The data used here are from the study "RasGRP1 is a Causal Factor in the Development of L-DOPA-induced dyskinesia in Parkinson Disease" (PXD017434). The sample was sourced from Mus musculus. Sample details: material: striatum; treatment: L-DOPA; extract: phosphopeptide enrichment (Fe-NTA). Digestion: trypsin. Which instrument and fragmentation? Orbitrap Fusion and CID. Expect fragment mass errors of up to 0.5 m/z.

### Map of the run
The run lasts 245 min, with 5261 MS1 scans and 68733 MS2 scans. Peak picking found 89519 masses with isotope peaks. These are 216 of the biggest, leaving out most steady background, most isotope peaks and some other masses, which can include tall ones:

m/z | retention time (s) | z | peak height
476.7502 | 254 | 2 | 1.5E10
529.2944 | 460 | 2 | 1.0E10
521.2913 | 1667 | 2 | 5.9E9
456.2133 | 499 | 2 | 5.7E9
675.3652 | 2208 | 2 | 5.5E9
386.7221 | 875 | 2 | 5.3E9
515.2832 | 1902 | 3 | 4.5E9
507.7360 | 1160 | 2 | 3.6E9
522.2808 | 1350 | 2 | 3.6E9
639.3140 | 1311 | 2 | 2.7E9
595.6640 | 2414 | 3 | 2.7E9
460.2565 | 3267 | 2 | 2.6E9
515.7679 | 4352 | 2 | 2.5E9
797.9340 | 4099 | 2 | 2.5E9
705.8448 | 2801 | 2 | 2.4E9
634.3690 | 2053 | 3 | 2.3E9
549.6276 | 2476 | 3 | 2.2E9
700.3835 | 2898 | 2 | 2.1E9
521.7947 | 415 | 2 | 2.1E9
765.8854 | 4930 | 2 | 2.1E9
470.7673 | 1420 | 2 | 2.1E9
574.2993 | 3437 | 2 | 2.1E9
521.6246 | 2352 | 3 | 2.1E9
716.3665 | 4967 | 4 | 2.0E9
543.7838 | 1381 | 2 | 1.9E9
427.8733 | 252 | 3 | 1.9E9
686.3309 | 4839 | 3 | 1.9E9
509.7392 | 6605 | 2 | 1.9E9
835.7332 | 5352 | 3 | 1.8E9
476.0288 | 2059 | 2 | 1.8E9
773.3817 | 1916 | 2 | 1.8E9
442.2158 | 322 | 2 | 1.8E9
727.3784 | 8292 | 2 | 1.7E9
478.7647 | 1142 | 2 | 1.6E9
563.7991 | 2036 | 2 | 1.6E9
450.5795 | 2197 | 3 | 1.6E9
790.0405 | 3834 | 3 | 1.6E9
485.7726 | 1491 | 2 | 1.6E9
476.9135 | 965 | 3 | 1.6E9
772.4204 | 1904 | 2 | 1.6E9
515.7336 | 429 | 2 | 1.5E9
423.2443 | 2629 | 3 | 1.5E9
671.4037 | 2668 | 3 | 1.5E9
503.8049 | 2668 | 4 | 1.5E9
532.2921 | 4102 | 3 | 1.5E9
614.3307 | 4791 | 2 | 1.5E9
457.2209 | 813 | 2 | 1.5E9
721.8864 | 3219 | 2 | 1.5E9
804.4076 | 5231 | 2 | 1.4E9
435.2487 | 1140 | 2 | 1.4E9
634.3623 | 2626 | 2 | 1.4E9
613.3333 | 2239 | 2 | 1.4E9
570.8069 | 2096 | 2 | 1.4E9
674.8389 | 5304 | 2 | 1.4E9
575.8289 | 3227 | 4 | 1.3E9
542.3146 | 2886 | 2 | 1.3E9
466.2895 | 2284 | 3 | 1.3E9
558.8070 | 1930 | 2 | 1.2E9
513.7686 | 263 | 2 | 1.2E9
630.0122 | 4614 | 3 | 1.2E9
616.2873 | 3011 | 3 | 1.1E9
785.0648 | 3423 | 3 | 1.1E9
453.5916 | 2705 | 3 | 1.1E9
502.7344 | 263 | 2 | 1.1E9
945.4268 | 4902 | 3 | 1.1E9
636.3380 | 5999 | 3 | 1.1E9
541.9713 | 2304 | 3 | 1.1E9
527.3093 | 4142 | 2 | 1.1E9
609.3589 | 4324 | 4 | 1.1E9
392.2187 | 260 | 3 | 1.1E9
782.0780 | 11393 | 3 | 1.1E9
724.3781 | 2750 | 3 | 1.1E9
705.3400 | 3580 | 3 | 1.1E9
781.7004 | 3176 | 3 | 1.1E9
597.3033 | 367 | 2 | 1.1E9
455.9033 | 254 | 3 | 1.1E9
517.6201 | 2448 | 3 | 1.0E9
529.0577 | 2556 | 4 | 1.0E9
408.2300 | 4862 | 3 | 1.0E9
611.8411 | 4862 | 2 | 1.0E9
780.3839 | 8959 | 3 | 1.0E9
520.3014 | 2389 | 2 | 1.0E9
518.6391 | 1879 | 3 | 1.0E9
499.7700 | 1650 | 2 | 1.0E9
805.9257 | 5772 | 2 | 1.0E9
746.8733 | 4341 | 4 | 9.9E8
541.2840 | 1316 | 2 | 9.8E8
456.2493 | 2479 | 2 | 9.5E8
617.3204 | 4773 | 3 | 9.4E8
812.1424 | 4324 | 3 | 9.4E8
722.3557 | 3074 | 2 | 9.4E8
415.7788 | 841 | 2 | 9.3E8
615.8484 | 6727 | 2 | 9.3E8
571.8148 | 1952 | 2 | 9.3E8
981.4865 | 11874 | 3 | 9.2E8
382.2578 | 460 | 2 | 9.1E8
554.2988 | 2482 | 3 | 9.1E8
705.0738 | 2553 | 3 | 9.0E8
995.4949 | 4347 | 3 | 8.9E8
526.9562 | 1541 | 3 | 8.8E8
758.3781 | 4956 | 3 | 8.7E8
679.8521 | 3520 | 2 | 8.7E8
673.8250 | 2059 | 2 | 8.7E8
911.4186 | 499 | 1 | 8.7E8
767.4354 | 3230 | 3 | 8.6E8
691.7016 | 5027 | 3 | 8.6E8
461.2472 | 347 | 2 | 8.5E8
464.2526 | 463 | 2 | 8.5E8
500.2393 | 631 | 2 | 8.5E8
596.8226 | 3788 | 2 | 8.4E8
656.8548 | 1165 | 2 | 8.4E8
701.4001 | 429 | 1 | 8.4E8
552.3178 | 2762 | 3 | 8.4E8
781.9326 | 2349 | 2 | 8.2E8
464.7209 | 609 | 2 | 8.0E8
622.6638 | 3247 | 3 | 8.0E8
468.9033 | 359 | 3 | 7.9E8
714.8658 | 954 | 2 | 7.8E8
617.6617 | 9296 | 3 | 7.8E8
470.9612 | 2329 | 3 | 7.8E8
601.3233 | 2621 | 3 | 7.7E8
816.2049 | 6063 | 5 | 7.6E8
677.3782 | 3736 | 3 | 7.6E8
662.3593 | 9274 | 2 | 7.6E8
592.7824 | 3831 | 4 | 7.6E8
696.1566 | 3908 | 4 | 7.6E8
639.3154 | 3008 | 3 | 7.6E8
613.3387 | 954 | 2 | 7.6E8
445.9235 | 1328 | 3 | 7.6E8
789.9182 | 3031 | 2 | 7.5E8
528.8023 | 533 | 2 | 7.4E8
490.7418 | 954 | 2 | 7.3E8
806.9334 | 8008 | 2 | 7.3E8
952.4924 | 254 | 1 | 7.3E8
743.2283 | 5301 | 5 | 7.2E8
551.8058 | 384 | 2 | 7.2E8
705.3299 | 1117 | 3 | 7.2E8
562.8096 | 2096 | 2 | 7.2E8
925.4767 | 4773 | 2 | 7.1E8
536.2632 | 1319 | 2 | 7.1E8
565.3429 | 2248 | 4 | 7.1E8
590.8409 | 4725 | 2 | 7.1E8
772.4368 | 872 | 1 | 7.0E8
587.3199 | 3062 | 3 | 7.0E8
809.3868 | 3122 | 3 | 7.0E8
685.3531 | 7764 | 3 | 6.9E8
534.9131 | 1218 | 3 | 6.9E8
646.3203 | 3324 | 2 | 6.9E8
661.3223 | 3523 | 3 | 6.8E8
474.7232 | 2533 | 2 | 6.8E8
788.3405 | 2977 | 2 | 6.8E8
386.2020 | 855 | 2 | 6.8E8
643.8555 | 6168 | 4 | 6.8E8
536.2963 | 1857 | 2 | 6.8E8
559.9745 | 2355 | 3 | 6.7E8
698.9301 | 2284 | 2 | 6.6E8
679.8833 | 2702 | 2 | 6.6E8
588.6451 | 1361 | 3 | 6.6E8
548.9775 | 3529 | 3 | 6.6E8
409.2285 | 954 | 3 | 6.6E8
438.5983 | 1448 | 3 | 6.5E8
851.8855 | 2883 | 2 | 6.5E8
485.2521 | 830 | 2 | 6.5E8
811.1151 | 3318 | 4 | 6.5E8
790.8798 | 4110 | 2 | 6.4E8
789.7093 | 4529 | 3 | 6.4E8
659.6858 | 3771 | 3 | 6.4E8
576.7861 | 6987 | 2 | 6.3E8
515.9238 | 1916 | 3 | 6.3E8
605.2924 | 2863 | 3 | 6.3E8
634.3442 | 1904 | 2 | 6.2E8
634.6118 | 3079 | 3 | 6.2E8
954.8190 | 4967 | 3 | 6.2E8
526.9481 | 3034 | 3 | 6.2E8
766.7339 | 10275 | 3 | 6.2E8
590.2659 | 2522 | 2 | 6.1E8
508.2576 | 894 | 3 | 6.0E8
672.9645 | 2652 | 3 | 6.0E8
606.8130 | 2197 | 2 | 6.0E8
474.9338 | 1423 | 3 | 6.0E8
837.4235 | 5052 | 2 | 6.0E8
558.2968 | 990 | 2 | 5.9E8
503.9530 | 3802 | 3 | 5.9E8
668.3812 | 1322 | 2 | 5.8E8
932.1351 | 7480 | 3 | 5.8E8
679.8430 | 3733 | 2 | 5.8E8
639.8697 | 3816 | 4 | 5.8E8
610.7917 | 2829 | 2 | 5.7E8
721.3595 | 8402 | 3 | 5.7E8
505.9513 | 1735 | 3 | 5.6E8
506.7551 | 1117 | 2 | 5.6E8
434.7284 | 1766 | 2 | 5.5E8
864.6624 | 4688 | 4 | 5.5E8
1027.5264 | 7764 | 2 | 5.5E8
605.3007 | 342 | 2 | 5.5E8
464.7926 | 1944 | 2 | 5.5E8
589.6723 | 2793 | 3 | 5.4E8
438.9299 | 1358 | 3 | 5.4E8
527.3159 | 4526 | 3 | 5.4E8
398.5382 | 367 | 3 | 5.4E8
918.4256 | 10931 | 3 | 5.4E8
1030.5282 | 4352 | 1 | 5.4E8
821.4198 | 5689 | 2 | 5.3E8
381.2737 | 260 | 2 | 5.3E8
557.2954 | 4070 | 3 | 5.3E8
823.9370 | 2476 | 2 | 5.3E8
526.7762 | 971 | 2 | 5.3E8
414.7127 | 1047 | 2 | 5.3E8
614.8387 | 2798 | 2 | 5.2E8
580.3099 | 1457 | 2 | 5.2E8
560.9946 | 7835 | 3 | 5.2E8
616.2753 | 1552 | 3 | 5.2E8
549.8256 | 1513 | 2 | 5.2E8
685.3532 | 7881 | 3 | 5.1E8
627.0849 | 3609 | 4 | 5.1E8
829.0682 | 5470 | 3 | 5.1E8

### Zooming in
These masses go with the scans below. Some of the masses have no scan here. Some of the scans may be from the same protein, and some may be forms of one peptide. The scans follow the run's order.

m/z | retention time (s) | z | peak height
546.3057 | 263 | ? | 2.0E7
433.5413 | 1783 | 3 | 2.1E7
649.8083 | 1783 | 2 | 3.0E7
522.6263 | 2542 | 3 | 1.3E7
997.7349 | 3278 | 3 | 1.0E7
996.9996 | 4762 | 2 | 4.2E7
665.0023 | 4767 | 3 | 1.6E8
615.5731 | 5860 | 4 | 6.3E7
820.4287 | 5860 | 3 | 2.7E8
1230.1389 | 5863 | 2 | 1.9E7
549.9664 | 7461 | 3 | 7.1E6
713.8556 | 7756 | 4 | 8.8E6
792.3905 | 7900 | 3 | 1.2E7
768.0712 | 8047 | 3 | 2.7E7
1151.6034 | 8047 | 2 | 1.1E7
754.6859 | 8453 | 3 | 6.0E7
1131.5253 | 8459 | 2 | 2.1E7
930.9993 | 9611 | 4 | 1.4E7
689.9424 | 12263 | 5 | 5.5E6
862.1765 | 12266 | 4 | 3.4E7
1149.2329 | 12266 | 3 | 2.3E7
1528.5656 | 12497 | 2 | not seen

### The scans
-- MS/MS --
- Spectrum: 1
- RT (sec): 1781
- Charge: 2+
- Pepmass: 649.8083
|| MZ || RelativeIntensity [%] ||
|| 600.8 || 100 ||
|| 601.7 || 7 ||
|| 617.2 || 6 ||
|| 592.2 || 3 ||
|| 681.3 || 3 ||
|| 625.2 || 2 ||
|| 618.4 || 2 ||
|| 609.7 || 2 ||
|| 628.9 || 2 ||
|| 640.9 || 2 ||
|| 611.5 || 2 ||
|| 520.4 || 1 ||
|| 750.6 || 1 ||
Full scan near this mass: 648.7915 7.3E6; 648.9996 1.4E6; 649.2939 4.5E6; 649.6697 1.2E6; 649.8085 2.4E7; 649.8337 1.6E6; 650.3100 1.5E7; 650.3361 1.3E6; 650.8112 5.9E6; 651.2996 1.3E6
Peak identities: 520.4 = y4-H3PO4; 600.8 = precursor-H3PO4^2+; 681.3 = b4
Rank 1: [+229.1629]-QAHDS[+79.9663]LYR
ID confidence: 85%
Close rivals: nothing close

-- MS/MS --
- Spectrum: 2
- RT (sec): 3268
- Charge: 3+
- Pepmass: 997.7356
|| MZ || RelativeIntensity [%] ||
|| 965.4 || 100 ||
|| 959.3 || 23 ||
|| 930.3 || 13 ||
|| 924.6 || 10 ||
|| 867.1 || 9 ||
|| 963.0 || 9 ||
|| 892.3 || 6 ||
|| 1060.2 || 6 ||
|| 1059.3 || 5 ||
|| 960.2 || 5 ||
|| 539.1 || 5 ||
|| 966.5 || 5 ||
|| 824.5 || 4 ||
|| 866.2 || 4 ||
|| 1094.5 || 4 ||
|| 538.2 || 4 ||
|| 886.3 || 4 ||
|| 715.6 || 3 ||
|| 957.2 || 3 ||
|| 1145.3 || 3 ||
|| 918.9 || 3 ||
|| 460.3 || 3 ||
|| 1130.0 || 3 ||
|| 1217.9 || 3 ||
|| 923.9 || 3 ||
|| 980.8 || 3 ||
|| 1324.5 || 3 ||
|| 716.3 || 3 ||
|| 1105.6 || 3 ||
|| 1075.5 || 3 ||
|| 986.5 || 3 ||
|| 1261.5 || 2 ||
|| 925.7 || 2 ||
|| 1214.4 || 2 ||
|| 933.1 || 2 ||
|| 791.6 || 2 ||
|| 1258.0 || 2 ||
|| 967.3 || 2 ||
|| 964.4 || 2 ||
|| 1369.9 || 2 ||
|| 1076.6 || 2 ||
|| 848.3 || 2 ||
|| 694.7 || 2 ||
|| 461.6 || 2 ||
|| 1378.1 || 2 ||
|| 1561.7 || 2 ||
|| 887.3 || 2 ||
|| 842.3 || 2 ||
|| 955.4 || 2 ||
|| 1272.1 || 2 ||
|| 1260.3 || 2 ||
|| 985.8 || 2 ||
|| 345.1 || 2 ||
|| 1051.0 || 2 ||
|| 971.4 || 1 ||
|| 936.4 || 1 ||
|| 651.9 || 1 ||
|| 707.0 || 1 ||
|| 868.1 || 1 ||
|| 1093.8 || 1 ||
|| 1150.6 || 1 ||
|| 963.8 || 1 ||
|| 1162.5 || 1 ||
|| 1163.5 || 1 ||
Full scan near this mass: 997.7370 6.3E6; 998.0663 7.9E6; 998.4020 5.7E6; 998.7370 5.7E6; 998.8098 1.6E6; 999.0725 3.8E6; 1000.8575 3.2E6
Peak identities: 460.3 = b2; 716.3 = y6; 923.9 = b12^2+; 930.3 = b21-H2O^3+; 959.3 = y17^2+; 965.4 = precursor-H3PO4^3+; 1059.3 = b14^2+; 1075.5 = b5; 1076.6 = b5 iso1; 1145.3 = y10; 1162.5 = y11-H3PO4
Rank 1: [+229.1629]-DDEK[+229.1629]EPEEGEDDRDSANGEDDS[+79.9663]
ID confidence: 55%
Close rivals: [+229.1629]-DDEK[+229.1629]EPEEGEDDRDS[+79.9663]ANGEDDS [35%]

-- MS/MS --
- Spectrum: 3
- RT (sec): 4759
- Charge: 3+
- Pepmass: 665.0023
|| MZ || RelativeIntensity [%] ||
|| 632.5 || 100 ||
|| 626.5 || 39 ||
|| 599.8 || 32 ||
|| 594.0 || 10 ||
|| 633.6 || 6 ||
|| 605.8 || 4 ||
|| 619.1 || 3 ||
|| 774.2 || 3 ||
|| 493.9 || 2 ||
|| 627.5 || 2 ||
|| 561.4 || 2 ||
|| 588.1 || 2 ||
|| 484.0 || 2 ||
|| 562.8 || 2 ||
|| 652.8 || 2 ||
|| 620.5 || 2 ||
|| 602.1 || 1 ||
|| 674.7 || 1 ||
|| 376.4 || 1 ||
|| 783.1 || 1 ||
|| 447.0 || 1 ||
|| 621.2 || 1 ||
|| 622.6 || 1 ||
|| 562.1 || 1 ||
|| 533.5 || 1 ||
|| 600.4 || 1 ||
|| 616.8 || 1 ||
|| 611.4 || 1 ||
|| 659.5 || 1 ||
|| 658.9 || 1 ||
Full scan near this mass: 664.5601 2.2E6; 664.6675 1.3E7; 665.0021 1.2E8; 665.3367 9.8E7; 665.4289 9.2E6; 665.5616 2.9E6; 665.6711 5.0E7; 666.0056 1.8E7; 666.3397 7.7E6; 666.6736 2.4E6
Peak identities: 493.9 = y7-H3PO4^2+; 594.0 = y9-H3PO4^2+; 632.5 = precursor-H3PO4^3+; 774.2 = b11^2+
Rank 1: [+229.1629]-T[+79.9663]PLSNSRS[+79.9663]SLNAK[+229.1629]
ID confidence: 35%
Close rivals: [+229.1629]-T[+79.9663]PLSNSRSS[+79.9663]LNAK[+229.1629] [25%]; [+229.1629]-T[+79.9663]PLSNS[+79.9663]RSSLNAK[+229.1629] [10%]; [+229.1629]-TPLS[+79.9663]NSRS[+79.9663]SLNAK[+229.1629] [10%]

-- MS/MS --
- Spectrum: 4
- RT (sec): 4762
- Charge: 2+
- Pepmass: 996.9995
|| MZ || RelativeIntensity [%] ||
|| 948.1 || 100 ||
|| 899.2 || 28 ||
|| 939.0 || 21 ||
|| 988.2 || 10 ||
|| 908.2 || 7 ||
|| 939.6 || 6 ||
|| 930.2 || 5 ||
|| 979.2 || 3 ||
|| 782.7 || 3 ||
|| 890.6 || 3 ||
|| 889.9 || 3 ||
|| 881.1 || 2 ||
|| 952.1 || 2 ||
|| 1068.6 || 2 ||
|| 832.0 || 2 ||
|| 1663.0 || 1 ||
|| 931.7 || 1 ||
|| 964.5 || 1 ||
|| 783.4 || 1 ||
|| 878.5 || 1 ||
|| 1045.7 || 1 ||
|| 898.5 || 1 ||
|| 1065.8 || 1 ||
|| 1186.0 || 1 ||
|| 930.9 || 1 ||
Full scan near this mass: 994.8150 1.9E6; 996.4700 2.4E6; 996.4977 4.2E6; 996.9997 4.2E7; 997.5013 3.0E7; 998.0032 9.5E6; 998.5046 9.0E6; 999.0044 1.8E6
Peak identities: 948.1 = precursor-H3PO4^2+; 988.2 = precursor-H2O^2+
Rank 1: [+229.1629]-TPLS[+79.9663]NSRSS[+79.9663]LNAK[+229.1629]
ID confidence: 25%
Close rivals: [+229.1629]-TPLS[+79.9663]NSRS[+79.9663]SLNAK[+229.1629] [20%]; [+229.1629]-TPLSNS[+79.9663]RSS[+79.9663]LNAK[+229.1629] [15%]; [+229.1629]-TPLSNS[+79.9663]RS[+79.9663]SLNAK[+229.1629] [15%]

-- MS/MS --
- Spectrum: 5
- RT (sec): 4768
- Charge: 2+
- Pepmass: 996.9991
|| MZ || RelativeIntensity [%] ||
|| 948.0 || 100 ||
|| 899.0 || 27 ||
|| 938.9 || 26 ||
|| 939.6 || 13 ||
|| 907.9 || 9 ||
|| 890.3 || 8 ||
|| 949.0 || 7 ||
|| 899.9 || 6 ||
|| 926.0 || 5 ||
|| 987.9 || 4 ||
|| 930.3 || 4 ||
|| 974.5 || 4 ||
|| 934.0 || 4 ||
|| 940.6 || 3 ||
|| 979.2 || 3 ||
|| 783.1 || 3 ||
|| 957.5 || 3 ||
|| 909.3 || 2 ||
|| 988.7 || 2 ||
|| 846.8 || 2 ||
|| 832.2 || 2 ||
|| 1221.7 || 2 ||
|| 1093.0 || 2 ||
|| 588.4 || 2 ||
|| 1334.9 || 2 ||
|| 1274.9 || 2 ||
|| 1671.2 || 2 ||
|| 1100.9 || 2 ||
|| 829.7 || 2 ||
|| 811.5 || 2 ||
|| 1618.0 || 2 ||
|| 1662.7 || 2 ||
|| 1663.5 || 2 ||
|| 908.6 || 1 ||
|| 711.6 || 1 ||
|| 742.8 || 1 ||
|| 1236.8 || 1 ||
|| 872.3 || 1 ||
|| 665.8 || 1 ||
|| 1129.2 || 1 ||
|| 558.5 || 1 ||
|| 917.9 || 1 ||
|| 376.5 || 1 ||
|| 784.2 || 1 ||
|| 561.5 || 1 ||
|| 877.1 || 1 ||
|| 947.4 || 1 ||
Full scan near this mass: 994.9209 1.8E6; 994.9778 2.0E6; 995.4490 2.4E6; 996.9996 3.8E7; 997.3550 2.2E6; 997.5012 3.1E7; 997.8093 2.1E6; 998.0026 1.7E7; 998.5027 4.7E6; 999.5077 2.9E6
Peak identities: 783.1 = y12-H2O^2+; 811.5 = b6-H3PO4; 909.3 = b6; 948.0 = precursor-H3PO4^2+; 987.9 = precursor-H2O^2+; 1221.7 = b9-H3PO4
Rank 1: [+229.1629]-T[+79.9663]PLSNSRS[+79.9663]SLNAK[+229.1629]
ID confidence: 25%
Close rivals: [+229.1629]-T[+79.9663]PLSNSRSS[+79.9663]LNAK[+229.1629] [20%]; [+229.1629]-TPLSNS[+79.9663]RS[+79.9663]SLNAK[+229.1629] [15%]; [+229.1629]-TPLSNS[+79.9663]RSS[+79.9663]LNAK[+229.1629] [10%]

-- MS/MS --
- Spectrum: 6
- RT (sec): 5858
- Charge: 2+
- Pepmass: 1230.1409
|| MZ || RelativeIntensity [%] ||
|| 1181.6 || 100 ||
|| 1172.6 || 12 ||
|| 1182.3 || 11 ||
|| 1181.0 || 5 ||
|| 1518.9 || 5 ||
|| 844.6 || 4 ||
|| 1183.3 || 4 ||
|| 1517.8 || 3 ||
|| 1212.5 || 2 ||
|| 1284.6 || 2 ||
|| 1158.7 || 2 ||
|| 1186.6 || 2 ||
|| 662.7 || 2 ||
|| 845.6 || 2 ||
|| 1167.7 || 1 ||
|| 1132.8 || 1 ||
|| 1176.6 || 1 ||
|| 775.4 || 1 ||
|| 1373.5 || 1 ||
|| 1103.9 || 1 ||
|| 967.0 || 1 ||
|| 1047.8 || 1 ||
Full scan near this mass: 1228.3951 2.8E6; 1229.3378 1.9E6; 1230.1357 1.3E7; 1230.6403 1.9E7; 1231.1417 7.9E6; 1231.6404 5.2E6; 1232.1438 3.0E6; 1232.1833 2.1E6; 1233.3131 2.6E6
Peak identities: 844.6 = b6-H3PO4; 845.6 = b6-H3PO4 iso1; 1181.6 = precursor-H3PO4^2+; 1517.8 = y9
Rank 1: [+229.1629]-TVTMIS[+79.9663]PEDEQK[+229.1629]GEK[+229.1629]
ID confidence: 90%
Close rivals: nothing close

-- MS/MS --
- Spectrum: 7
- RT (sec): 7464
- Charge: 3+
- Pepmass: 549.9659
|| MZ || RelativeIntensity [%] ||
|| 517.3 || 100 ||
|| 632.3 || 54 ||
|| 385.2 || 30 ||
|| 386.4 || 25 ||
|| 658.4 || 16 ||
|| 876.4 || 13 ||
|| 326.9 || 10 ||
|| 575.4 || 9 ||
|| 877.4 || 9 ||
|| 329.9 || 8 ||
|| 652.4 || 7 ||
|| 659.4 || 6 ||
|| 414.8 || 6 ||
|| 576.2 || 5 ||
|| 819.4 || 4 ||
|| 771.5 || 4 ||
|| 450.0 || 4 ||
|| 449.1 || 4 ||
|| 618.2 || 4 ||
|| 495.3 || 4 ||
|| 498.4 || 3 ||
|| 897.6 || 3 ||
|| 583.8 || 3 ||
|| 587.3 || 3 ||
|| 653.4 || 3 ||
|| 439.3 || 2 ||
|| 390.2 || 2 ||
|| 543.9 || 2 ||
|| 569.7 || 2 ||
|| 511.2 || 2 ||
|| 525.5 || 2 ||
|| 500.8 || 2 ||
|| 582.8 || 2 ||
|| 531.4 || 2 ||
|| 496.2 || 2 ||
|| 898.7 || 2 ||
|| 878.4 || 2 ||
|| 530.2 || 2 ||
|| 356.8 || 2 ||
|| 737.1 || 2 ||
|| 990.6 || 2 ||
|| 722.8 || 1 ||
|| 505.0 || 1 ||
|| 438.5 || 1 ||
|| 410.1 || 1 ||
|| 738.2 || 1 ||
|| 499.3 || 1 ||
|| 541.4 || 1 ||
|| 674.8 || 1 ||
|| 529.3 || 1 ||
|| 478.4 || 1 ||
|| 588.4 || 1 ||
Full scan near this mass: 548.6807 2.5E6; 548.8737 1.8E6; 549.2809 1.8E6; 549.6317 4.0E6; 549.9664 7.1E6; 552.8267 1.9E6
Peak identities: no ion series assigned
Rank 1: none found

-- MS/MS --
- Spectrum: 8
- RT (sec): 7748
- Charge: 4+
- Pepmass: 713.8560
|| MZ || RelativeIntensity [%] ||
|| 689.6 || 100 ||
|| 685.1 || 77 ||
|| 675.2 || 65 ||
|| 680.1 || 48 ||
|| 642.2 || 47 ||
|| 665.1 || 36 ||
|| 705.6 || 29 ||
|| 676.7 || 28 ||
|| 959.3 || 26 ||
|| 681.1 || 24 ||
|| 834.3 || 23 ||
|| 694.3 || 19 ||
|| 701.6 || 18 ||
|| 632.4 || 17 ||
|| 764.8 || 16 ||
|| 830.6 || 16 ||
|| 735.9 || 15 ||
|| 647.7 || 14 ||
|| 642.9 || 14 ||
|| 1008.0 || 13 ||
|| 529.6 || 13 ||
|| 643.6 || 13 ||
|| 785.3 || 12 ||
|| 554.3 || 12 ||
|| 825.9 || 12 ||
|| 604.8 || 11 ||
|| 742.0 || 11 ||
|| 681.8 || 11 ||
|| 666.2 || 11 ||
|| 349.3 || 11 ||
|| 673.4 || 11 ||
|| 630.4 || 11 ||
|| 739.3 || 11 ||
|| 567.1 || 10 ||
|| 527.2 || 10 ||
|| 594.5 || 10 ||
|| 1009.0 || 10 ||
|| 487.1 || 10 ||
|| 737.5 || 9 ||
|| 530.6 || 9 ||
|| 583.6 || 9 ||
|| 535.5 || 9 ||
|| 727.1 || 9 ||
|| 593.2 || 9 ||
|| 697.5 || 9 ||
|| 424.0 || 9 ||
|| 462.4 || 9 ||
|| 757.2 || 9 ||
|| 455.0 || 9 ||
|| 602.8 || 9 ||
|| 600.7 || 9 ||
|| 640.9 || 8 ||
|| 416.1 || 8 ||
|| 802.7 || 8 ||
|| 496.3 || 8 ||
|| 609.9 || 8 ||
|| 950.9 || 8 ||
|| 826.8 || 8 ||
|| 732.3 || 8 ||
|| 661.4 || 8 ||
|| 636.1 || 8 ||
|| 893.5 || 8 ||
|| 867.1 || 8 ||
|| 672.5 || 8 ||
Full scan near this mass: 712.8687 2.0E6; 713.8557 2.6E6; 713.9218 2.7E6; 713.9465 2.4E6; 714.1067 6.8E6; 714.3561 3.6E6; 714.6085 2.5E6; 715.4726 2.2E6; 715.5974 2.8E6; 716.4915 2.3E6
Peak identities: 416.1 = y3 or y7^2+; 554.3 = b3; 630.4 = y5; 675.2 = b16^3+; 680.1 = b17-H3PO4^3+; 689.6 = precursor-H3PO4^4+; 701.6 = b12-H3PO4^2+; 830.6 = y7; 1008.0 = y17^2+
Rank 1: [+229.1629]-IPNANVS[+79.9663]GSHRGS[+79.9663]VQELSTIQIR
ID confidence: 45%
Close rivals: [+229.1629]-IPNANVSGS[+79.9663]HRGS[+79.9663]VQELSTIQIR [25%]; [+229.1629]-IPNANVS[+79.9663]GS[+79.9663]HRGSVQELSTIQIR [10%]; [+229.1629]-IPNANVS[+79.9663]GSHRGSVQELS[+79.9663]TIQIR [5%]

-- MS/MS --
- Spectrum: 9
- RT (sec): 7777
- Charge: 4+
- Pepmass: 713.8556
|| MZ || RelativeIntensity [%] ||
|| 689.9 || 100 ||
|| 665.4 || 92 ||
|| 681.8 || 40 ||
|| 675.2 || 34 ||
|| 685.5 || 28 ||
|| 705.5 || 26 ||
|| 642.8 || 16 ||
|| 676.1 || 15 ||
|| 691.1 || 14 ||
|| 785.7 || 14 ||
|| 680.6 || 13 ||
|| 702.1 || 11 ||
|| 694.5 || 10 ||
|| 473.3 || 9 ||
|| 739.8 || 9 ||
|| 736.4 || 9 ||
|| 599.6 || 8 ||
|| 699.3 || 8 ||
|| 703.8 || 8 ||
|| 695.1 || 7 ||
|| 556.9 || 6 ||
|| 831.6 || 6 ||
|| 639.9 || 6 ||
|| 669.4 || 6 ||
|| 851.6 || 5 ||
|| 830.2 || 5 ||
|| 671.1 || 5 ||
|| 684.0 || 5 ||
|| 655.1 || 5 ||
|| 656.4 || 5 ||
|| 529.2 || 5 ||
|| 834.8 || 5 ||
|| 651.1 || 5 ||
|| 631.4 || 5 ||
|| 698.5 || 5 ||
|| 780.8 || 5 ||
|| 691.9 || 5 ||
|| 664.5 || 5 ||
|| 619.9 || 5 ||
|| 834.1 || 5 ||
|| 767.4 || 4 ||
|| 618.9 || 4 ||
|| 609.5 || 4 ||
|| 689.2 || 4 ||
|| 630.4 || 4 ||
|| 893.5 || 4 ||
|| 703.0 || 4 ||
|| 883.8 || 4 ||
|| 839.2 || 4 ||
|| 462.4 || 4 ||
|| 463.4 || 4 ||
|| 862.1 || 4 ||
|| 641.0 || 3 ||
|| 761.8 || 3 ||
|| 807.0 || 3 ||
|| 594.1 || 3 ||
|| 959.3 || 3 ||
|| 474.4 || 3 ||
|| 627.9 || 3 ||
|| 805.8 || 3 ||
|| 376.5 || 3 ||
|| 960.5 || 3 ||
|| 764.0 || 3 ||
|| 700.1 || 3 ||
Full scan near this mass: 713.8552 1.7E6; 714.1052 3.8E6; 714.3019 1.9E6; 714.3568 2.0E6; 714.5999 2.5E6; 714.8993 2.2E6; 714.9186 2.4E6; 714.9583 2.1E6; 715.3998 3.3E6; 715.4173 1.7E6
Peak identities: 599.6 = b15-H3PO4^3+; 630.4 = y5; 665.4 = y12^2+; 675.2 = b16^3+; 705.5 = y18^3+
Rank 1: [+229.1629]-IPNANVS[+79.9663]GS[+79.9663]HRGSVQELSTIQIR
ID confidence: 30%
Close rivals: [+229.1629]-IPNANVSGSHRGS[+79.9663]VQELS[+79.9663]TIQIR [20%]; [+229.1629]-IPNANVSGS[+79.9663]HRGS[+79.9663]VQELSTIQIR [20%]; [+229.1629]-IPNANVS[+79.9663]GSHRGS[+79.9663]VQELSTIQIR [15%]

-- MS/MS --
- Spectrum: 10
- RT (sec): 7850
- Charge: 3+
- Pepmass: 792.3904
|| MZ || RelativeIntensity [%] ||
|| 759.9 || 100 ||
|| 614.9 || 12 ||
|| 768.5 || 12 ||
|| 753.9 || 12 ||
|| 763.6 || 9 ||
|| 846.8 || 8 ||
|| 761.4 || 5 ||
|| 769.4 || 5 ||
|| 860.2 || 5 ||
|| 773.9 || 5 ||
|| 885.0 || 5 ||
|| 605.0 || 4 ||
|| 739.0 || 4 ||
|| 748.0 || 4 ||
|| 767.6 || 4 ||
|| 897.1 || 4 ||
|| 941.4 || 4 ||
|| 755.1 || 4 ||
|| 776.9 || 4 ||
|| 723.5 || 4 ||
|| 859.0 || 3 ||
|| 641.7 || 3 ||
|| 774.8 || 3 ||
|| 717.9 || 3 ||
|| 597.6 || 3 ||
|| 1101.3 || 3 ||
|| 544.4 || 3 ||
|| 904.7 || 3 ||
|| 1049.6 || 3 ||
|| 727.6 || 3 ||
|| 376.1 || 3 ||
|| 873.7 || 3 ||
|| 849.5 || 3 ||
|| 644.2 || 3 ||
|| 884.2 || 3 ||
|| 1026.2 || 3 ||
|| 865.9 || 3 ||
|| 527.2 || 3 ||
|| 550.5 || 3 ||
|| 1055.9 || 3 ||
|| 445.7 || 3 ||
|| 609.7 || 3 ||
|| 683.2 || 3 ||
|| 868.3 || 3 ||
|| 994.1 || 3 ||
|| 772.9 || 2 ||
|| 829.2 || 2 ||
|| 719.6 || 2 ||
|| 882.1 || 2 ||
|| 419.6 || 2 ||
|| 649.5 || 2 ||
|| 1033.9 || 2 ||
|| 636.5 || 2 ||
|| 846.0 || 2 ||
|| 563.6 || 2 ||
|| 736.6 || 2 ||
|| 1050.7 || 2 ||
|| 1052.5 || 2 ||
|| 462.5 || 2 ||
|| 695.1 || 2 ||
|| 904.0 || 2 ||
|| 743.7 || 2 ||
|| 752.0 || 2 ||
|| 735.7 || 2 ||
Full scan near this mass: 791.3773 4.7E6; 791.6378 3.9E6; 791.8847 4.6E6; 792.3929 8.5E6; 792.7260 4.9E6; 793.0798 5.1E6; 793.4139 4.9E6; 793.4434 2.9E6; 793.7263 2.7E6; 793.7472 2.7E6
Peak identities: 614.9 = y11^2+; 723.5 = y6; 759.9 = precursor-H3PO4^3+; 763.6 = b5-NH3; 1049.6 = b8-H3PO4; 1050.7 = b8-H3PO4 iso1
Rank 1: [+229.1629]-DLPQPSLS[+79.9663]PASLHSQGFER
ID confidence: 50%
Close rivals: nothing close

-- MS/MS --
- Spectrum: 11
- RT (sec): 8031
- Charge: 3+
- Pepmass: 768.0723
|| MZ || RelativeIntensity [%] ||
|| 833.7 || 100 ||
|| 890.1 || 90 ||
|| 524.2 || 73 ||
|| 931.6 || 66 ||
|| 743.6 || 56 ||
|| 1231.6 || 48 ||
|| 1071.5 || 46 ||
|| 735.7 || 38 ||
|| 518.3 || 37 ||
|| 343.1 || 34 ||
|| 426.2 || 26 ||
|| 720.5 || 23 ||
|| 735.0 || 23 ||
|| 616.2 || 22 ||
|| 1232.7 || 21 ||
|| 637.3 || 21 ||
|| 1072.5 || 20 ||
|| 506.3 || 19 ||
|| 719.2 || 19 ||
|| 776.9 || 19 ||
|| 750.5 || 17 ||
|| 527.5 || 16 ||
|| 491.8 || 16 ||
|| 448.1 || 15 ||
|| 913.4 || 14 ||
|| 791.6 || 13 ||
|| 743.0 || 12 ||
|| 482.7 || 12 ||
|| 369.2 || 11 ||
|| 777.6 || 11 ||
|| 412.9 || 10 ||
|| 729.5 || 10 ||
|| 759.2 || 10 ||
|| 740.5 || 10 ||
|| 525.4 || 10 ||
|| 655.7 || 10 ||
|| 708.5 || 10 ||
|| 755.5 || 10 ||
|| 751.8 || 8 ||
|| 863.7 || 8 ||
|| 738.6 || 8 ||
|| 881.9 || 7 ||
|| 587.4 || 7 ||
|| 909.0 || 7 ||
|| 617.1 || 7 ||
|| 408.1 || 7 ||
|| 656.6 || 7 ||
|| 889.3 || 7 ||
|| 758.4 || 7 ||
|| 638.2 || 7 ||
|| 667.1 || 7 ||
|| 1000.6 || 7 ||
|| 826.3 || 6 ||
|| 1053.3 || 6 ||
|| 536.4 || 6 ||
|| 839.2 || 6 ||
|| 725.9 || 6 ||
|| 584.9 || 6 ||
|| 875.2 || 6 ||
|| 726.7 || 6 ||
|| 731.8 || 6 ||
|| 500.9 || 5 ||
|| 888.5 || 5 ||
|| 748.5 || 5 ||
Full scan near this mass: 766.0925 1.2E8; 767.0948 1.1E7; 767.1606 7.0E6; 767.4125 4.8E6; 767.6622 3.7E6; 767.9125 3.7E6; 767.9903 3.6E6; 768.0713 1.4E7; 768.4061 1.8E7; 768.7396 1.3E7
Peak identities: 343.1 = y3; 426.2 = y4-H3PO4; 524.2 = y4; 536.4 = b11^2+; 584.9 = b12^2+; 587.4 = b5; 616.2 = y11^2+; 637.3 = y5; 638.2 = y5 iso1; 655.7 = b14^2+; 720.5 = b15^2+; 725.9 = y15-H3PO4^2+; 735.7 = precursor-H3PO4^3+; 755.5 = b7; 776.9 = b16^2+; 833.7 = b17^2+; 890.1 = b18^2+; 913.4 = b9; 931.6 = b19-H3PO4^2+; 1000.6 = b10; 1071.5 = b11; 1072.5 = b11 iso1; 1231.6 = y11; 1232.7 = y11 iso1
Rank 1: [+229.1629]-AAASGPASASAPAAEILLT[+79.9663]PAR
ID confidence: 99%
Close rivals: nothing close

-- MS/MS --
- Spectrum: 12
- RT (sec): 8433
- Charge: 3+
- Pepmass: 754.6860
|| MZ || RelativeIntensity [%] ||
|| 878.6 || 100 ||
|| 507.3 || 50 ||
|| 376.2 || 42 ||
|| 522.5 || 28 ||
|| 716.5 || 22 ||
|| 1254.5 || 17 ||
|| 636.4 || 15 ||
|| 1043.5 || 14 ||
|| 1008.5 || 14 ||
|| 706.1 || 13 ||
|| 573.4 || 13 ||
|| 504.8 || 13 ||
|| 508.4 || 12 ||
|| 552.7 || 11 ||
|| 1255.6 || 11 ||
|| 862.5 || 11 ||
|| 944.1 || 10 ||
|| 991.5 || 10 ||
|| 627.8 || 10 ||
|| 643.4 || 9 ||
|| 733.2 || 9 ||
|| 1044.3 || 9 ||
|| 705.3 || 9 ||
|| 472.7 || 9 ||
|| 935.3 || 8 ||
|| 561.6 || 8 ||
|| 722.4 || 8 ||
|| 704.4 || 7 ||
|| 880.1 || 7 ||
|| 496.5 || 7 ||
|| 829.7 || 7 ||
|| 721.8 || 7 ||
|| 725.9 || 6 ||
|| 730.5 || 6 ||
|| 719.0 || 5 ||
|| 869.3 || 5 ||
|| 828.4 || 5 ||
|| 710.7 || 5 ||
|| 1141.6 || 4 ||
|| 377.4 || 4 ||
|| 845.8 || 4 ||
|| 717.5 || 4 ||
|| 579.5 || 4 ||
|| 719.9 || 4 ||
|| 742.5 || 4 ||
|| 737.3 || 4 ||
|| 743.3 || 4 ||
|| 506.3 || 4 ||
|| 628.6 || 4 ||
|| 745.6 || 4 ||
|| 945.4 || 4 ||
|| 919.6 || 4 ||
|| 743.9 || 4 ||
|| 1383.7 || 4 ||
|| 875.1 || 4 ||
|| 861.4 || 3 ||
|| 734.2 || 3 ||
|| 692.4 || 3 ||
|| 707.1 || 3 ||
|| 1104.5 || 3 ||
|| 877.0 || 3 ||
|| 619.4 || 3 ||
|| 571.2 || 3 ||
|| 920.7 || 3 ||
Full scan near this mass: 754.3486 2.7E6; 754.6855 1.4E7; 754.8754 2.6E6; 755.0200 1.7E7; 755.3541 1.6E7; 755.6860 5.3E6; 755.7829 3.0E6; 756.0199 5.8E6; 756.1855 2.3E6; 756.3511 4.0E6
Peak identities: 376.2 = y1; 472.7 = b7-H3PO4^2+; 504.8 = y6^2+; 507.3 = y2; 508.4 = y2 iso1; 522.5 = b8-H3PO4^2+; 571.2 = b8^2+; 573.4 = b3; 627.8 = b9^2+; 636.4 = y3; 643.4 = b10-H3PO4^2+; 692.4 = b10^2+; 704.4 = b4; 862.5 = y5-NH3; 869.3 = b13-H2O^2+; 878.6 = b13^2+; 944.1 = b14^2+; 991.5 = y6-NH3; 1008.5 = y6; 1043.5 = b8-H3PO4; 1044.3 = b8-H3PO4 iso1; 1104.5 = y7-NH3; 1141.6 = b8; 1254.5 = b9; 1255.6 = b9 iso1; 1383.7 = b10
Rank 1: [+229.1629]-DVEMGNS[+79.9663]VIEENEMK[+229.1629]
ID confidence: 99%
Close rivals: nothing close

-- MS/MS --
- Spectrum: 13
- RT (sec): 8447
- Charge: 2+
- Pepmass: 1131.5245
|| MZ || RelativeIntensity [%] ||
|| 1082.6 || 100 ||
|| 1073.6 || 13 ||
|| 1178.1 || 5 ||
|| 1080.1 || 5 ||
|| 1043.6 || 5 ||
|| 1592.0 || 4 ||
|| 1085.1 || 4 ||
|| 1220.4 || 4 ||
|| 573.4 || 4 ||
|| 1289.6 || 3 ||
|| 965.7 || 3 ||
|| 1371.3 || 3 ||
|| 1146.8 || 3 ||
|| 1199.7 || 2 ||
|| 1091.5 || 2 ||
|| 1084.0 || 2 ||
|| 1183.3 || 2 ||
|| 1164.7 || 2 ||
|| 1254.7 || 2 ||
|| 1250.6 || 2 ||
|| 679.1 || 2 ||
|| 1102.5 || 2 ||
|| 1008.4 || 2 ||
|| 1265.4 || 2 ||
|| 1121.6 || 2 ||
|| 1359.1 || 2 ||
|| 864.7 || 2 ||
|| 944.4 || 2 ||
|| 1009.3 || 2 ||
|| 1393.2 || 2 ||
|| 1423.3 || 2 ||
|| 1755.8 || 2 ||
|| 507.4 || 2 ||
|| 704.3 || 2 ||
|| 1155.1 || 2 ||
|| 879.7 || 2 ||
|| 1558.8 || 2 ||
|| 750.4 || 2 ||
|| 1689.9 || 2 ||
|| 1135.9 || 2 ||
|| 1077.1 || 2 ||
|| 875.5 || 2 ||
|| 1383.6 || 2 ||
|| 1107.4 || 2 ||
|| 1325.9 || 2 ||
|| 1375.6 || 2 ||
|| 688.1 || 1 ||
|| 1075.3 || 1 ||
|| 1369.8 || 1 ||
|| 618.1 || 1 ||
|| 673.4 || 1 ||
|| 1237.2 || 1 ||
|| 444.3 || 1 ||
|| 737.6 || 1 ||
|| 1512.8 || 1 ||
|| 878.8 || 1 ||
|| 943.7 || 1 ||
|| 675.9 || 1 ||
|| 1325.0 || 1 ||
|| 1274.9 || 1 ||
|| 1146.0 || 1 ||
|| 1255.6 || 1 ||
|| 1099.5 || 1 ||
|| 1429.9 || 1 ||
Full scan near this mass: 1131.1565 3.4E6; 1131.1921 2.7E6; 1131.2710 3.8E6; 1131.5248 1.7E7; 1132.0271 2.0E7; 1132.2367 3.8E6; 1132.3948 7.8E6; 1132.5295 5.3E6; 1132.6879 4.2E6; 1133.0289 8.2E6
The same neutral mass as scan 12, in a different charge state and at about the same time. Shared peaks include scan 12's b3, b9 and y6.
Peak identities: 573.4 = b3; 944.4 = b7-H3PO4; 1008.4 = y6; 1043.6 = b8-H3PO4; 1082.6 = precursor-H3PO4^2+; 1254.7 = b9; 1255.6 = b9 iso1; 1289.6 = y9-H3PO4; 1592.0 = y12-H3PO4
Rank 1: [+229.1629]-DVEMGNS[+79.9663]VIEENEMK[+229.1629]
ID confidence: 99%
Close rivals: nothing close

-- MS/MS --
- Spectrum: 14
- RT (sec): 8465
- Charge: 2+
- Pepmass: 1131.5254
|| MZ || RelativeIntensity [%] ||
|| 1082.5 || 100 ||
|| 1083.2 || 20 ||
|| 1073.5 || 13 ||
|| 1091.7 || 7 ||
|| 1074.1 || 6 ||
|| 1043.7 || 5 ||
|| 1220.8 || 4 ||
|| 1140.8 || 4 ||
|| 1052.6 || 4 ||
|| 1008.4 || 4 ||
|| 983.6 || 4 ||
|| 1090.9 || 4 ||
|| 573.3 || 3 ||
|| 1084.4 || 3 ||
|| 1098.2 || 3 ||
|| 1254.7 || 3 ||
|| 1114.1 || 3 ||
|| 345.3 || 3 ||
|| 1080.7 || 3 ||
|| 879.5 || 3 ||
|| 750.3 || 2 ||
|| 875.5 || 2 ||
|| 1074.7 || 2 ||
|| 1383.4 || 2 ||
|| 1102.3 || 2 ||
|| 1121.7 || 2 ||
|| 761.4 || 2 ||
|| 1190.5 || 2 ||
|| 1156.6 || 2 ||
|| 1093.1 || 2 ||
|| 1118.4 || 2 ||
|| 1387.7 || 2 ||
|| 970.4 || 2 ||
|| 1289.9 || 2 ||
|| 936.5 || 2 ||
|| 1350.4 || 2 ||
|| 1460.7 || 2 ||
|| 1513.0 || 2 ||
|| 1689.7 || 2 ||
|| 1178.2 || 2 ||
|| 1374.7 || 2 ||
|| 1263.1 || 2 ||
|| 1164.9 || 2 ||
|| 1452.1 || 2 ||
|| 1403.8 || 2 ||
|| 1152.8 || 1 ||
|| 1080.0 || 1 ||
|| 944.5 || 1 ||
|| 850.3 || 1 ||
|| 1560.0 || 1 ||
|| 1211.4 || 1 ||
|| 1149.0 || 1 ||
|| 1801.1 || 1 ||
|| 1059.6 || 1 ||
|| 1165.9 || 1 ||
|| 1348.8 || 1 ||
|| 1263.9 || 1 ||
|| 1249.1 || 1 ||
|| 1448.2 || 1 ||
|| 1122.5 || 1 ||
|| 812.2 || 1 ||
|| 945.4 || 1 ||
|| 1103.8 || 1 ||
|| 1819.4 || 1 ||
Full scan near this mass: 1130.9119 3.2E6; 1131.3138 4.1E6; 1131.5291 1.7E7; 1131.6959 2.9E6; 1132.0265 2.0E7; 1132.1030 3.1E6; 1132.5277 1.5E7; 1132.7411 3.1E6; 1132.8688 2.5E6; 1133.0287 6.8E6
The same neutral mass as scan 12, at another charge. Shared peaks include scan 12's b3, b9 and y6.
Peak identities: 345.3 = b1; 573.3 = b3; 750.3 = y4; 761.4 = b5; 875.5 = b6; 879.5 = y5; 944.5 = b7-H3PO4; 1008.4 = y6; 1043.7 = b8-H3PO4; 1082.5 = precursor-H3PO4^2+; 1121.7 = y7; 1122.5 = y7 iso1; 1156.6 = b9-H3PO4; 1220.8 = y8; 1254.7 = b9; 1403.8 = y10-H3PO4; 1460.7 = y11-H3PO4
Rank 1: [+229.1629]-DVEMGNS[+79.9663]VIEENEMK[+229.1629]
ID confidence: 99%
Close rivals: nothing close

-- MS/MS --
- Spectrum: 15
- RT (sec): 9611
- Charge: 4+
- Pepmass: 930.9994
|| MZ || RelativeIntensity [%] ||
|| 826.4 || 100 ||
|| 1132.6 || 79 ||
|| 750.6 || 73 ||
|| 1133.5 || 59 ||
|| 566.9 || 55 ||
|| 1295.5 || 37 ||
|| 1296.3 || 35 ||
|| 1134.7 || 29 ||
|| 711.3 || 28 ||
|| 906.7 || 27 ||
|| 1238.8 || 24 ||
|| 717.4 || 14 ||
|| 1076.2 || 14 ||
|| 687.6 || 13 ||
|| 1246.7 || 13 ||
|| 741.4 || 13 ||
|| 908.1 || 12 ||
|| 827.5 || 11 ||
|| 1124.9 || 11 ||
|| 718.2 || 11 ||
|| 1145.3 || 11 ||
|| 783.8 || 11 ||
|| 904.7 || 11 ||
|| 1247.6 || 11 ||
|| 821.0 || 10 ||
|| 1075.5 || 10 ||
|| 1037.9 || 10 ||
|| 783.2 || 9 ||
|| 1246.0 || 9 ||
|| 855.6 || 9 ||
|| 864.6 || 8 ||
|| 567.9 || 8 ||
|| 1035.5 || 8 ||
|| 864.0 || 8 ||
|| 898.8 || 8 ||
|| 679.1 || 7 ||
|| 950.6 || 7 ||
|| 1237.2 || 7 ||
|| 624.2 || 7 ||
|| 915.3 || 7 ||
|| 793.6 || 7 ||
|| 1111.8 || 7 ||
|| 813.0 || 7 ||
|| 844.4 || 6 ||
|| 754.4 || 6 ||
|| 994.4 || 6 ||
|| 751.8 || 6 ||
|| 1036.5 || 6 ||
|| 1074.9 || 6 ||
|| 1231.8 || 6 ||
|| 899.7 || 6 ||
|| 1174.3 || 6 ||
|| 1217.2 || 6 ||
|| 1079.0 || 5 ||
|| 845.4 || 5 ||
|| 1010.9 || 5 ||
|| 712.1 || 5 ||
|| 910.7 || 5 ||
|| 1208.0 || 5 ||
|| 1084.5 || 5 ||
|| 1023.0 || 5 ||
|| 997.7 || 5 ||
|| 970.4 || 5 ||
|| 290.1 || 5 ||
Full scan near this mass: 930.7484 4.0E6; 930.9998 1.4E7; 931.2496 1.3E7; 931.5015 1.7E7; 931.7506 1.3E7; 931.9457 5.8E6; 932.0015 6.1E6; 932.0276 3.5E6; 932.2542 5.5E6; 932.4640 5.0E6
Peak identities: 290.1 = y2; 566.9 = y10^2+; 624.2 = y5-NH3; 717.4 = b14^3+ or b15-H3PO4^3+; 754.4 = y6; 783.2 = b16^3+; 793.6 = b17-H3PO4^3+; 826.4 = b17^3+; 864.0 = b18^3+ or y16-H2O^2+; 906.7 = precursor-H3PO4^4+; 997.7 = a5; 1035.5 = y9; 1036.5 = y9 iso1; 1075.5 = b14^2+ or b15-H3PO4^2+; 1076.2 = y19^2+; 1124.9 = b15^2+; 1132.6 = y10 or y20^2+; 1174.3 = b16^2+; 1238.8 = b17^2+; 1246.7 = b18-H3PO4^2+; 1295.5 = b18^2+
Rank 1: [+229.1629]-EK[+229.1629]PVIQHS[+79.9663]IDYQTAVVEIPPALIVHDDR
ID confidence: 50%
Close rivals: [+229.1629]-EK[+229.1629]PVIQHSIDY[+79.9663]QTAVVEIPPALIVHDDR [25%]; [+229.1629]-EK[+229.1629]PVIQHSIDYQT[+79.9663]AVVEIPPALIVHDDR [15%]

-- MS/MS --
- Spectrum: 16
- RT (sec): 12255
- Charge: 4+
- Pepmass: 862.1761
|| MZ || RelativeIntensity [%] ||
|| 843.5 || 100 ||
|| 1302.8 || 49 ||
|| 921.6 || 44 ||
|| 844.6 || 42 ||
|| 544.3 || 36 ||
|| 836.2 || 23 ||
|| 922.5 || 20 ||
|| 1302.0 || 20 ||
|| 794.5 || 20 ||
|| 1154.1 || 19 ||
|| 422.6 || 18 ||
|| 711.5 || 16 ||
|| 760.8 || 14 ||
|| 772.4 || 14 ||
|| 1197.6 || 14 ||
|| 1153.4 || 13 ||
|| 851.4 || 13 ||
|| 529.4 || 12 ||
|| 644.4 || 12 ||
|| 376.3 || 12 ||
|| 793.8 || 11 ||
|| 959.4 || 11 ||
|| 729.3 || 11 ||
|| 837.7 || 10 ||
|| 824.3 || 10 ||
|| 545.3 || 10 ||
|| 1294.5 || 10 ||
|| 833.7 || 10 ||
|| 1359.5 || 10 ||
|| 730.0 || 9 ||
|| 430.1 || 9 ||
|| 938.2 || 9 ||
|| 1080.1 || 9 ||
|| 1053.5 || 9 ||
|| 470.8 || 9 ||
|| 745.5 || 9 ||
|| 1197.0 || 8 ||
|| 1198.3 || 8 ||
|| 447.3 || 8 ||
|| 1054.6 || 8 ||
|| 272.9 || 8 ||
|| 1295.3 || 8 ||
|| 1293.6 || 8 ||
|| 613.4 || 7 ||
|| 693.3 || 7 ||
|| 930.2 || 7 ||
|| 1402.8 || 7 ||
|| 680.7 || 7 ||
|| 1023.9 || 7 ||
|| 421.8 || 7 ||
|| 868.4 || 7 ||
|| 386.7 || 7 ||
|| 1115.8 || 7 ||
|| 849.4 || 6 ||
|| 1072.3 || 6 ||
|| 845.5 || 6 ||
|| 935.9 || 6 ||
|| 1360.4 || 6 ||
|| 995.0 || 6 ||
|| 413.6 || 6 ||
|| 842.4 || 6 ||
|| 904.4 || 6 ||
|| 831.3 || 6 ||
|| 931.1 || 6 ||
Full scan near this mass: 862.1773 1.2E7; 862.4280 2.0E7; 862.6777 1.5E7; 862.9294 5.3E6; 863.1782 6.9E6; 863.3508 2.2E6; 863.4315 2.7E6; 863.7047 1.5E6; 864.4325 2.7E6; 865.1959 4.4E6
Peak identities: 272.9 = y3^2+; 376.3 = y1; 447.3 = y2; 470.8 = b7^2+; 529.4 = b3; 544.3 = y3; 545.3 = y3 iso1; 613.4 = y4-H3PO4; 644.4 = y9^2+; 680.7 = y11-H3PO4^2+; 693.3 = y4-H2O; 711.5 = y4; 729.3 = y11^2+; 772.4 = b5; 837.7 = precursor-H3PO4^4+; 843.5 = b6; 844.6 = b6 iso1; 921.6 = b15-H2O^2+; 959.4 = y6; 995.0 = b16^2+; 1053.5 = b8; 1080.1 = b18^2+; 1115.8 = b19^2+; 1153.4 = y18^2+; 1197.0 = y19^2+; 1294.5 = b22^2+; 1302.0 = y21^2+; 1402.8 = b24-H3PO4^2+
Rank 1: [+229.1629]-SLVQDAPLSDC[+57.0215]TETIEGLAEQTFS[+79.9663]PAK[+229.1629]
ID confidence: 99%
Close rivals: nothing close

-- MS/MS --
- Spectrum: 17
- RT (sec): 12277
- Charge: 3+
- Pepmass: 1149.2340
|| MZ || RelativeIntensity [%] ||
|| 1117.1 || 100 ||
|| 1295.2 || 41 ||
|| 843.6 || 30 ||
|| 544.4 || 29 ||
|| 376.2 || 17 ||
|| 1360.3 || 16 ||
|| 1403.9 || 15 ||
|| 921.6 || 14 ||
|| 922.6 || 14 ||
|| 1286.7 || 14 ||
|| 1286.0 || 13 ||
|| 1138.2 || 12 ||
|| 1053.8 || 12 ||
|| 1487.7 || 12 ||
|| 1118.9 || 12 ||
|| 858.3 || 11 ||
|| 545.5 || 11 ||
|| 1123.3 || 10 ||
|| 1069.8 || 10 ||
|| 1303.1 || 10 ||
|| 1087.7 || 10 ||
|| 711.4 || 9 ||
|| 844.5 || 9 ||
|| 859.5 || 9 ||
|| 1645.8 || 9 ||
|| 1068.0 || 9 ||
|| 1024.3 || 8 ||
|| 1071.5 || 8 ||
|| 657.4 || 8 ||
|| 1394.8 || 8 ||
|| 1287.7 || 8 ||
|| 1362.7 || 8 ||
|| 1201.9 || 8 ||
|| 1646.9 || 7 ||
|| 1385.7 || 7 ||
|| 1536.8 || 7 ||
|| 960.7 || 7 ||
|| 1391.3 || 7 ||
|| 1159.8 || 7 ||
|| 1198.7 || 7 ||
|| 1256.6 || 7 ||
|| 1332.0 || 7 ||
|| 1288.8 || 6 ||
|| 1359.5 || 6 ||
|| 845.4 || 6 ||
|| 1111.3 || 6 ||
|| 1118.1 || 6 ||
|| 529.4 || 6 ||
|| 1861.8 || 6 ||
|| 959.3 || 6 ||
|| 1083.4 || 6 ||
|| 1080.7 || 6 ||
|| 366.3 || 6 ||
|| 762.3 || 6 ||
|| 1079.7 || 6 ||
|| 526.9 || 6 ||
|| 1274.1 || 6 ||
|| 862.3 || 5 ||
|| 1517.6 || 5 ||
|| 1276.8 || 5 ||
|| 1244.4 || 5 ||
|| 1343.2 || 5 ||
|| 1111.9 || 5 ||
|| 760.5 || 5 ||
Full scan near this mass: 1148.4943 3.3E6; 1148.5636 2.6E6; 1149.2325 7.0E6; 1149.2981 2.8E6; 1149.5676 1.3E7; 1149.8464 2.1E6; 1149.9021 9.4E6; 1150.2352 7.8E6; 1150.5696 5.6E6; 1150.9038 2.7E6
The same neutral mass as scan 16, in a different charge state and at about the same time. Recurring here: scan 16's b3, b6, b8, y1, y3 and y4.
Peak identities: 376.2 = y1; 529.4 = b3; 544.4 = y3; 545.5 = y3 iso1; 657.4 = b4; 711.4 = y4; 760.5 = y5-H3PO4; 843.6 = b6; 844.5 = b6 iso1; 858.3 = y5; 921.6 = b15-H2O^2+; 1053.8 = b8; 1071.5 = b18-H2O^2+ or b18-NH3^2+; 1087.7 = y7; 1645.8 = b13; 1646.9 = b13 iso1
Rank 1: [+229.1629]-SLVQDAPLSDC[+57.0215]TETIEGLAEQTFS[+79.9663]PAK[+229.1629]
ID confidence: 98%
Close rivals: nothing close

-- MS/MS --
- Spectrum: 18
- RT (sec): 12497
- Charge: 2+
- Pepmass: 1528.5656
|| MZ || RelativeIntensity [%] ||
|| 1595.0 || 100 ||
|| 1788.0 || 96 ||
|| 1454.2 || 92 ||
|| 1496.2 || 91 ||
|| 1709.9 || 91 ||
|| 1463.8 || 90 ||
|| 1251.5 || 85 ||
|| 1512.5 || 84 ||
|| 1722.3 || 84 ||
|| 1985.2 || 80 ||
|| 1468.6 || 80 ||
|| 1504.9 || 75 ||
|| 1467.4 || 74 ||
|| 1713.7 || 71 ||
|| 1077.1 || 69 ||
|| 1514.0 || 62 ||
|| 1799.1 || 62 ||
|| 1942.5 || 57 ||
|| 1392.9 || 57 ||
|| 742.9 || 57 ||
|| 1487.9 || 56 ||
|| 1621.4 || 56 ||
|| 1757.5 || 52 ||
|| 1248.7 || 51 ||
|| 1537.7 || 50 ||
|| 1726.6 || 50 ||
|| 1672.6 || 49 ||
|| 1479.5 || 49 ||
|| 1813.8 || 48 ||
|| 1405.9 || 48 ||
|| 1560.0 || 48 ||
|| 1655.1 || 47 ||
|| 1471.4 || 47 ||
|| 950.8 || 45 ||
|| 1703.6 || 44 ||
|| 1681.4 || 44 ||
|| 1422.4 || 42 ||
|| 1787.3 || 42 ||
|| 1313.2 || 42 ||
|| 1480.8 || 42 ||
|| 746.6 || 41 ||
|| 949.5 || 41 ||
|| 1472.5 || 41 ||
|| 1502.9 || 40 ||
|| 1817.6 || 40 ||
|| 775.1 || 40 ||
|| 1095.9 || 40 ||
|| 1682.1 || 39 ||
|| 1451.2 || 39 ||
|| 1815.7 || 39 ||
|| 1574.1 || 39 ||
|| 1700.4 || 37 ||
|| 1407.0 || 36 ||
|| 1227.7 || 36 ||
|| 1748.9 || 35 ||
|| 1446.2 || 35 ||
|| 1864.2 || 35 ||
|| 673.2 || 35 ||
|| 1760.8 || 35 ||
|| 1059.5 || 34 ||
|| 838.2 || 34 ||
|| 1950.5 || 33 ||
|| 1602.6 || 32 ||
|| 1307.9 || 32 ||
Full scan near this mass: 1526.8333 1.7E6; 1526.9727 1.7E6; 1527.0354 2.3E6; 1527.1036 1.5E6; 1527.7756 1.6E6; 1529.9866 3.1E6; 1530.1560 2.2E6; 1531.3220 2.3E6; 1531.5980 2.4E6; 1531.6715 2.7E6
Peak identities: no ion series assigned
Rank 1: not identified

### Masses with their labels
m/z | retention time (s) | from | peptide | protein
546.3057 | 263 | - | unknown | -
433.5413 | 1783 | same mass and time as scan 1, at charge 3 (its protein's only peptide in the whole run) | [+229.1629]-QAHDS[+79.9663]LYR | Ttyh3 (rests on one peptide)
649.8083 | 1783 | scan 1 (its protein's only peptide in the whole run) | [+229.1629]-QAHDS[+79.9663]LYR | Ttyh3 (rests on one peptide)
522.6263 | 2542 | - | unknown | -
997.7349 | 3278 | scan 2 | [+229.1629]-DDEK[+229.1629]EPEEGEDDRDSANGEDDS[+79.9663] (site uncertain) | Hnrnpc
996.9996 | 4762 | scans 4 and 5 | [+229.1629]-T[+79.9663]PLSNSRS[+79.9663]SLNAK[+229.1629] (only a guess) | Kcnd2, if the peptide is right
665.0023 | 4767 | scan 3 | [+229.1629]-T[+79.9663]PLSNSRS[+79.9663]SLNAK[+229.1629] (only a guess) | Kcnd2, if the peptide is right
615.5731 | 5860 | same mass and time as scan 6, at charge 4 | [+229.1629]-TVTMIS[+79.9663]PEDEQK[+229.1629]GEK[+229.1629] | Kiaa0513
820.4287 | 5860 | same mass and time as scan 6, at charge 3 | [+229.1629]-TVTMIS[+79.9663]PEDEQK[+229.1629]GEK[+229.1629] | Kiaa0513
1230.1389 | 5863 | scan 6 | [+229.1629]-TVTMIS[+79.9663]PEDEQK[+229.1629]GEK[+229.1629] | Kiaa0513
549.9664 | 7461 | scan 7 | unknown | -
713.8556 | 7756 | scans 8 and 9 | [+229.1629]-IPNANVS[+79.9663]GSHRGS[+79.9663]VQELSTIQIR (site uncertain) | Kcnd2
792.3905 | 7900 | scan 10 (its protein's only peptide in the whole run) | [+229.1629]-DLPQPSLS[+79.9663]PASLHSQGFER (only a guess) | Osbpl8, if the peptide is right (rests on one peptide)
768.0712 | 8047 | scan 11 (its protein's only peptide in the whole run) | [+229.1629]-AAASGPASASAPAAEILLT[+79.9663]PAR | Itm2c (rests on one peptide)
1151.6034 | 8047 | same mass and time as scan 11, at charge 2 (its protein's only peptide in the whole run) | [+229.1629]-AAASGPASASAPAAEILLT[+79.9663]PAR | Itm2c (rests on one peptide)
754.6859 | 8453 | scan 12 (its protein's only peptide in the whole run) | [+229.1629]-DVEMGNS[+79.9663]VIEENEMK[+229.1629] | Slc1a3 (rests on one peptide)
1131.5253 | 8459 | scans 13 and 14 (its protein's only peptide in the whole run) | [+229.1629]-DVEMGNS[+79.9663]VIEENEMK[+229.1629] | Slc1a3 (rests on one peptide)
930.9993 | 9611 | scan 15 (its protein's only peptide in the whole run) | [+229.1629]-EK[+229.1629]PVIQHS[+79.9663]IDYQTAVVEIPPALIVHDDR (site uncertain) | Diaph2 (rests on one peptide)
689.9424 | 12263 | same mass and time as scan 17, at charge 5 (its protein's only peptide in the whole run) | [+229.1629]-SLVQDAPLSDC[+57.0215]TETIEGLAEQTFS[+79.9663]PAK[+229.1629] | Add1 (rests on one peptide)
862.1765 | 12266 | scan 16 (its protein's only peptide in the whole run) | [+229.1629]-SLVQDAPLSDC[+57.0215]TETIEGLAEQTFS[+79.9663]PAK[+229.1629] | Add1 (rests on one peptide)
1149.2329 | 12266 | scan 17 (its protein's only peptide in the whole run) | [+229.1629]-SLVQDAPLSDC[+57.0215]TETIEGLAEQTFS[+79.9663]PAK[+229.1629] | Add1 (rests on one peptide)
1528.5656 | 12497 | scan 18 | unknown | -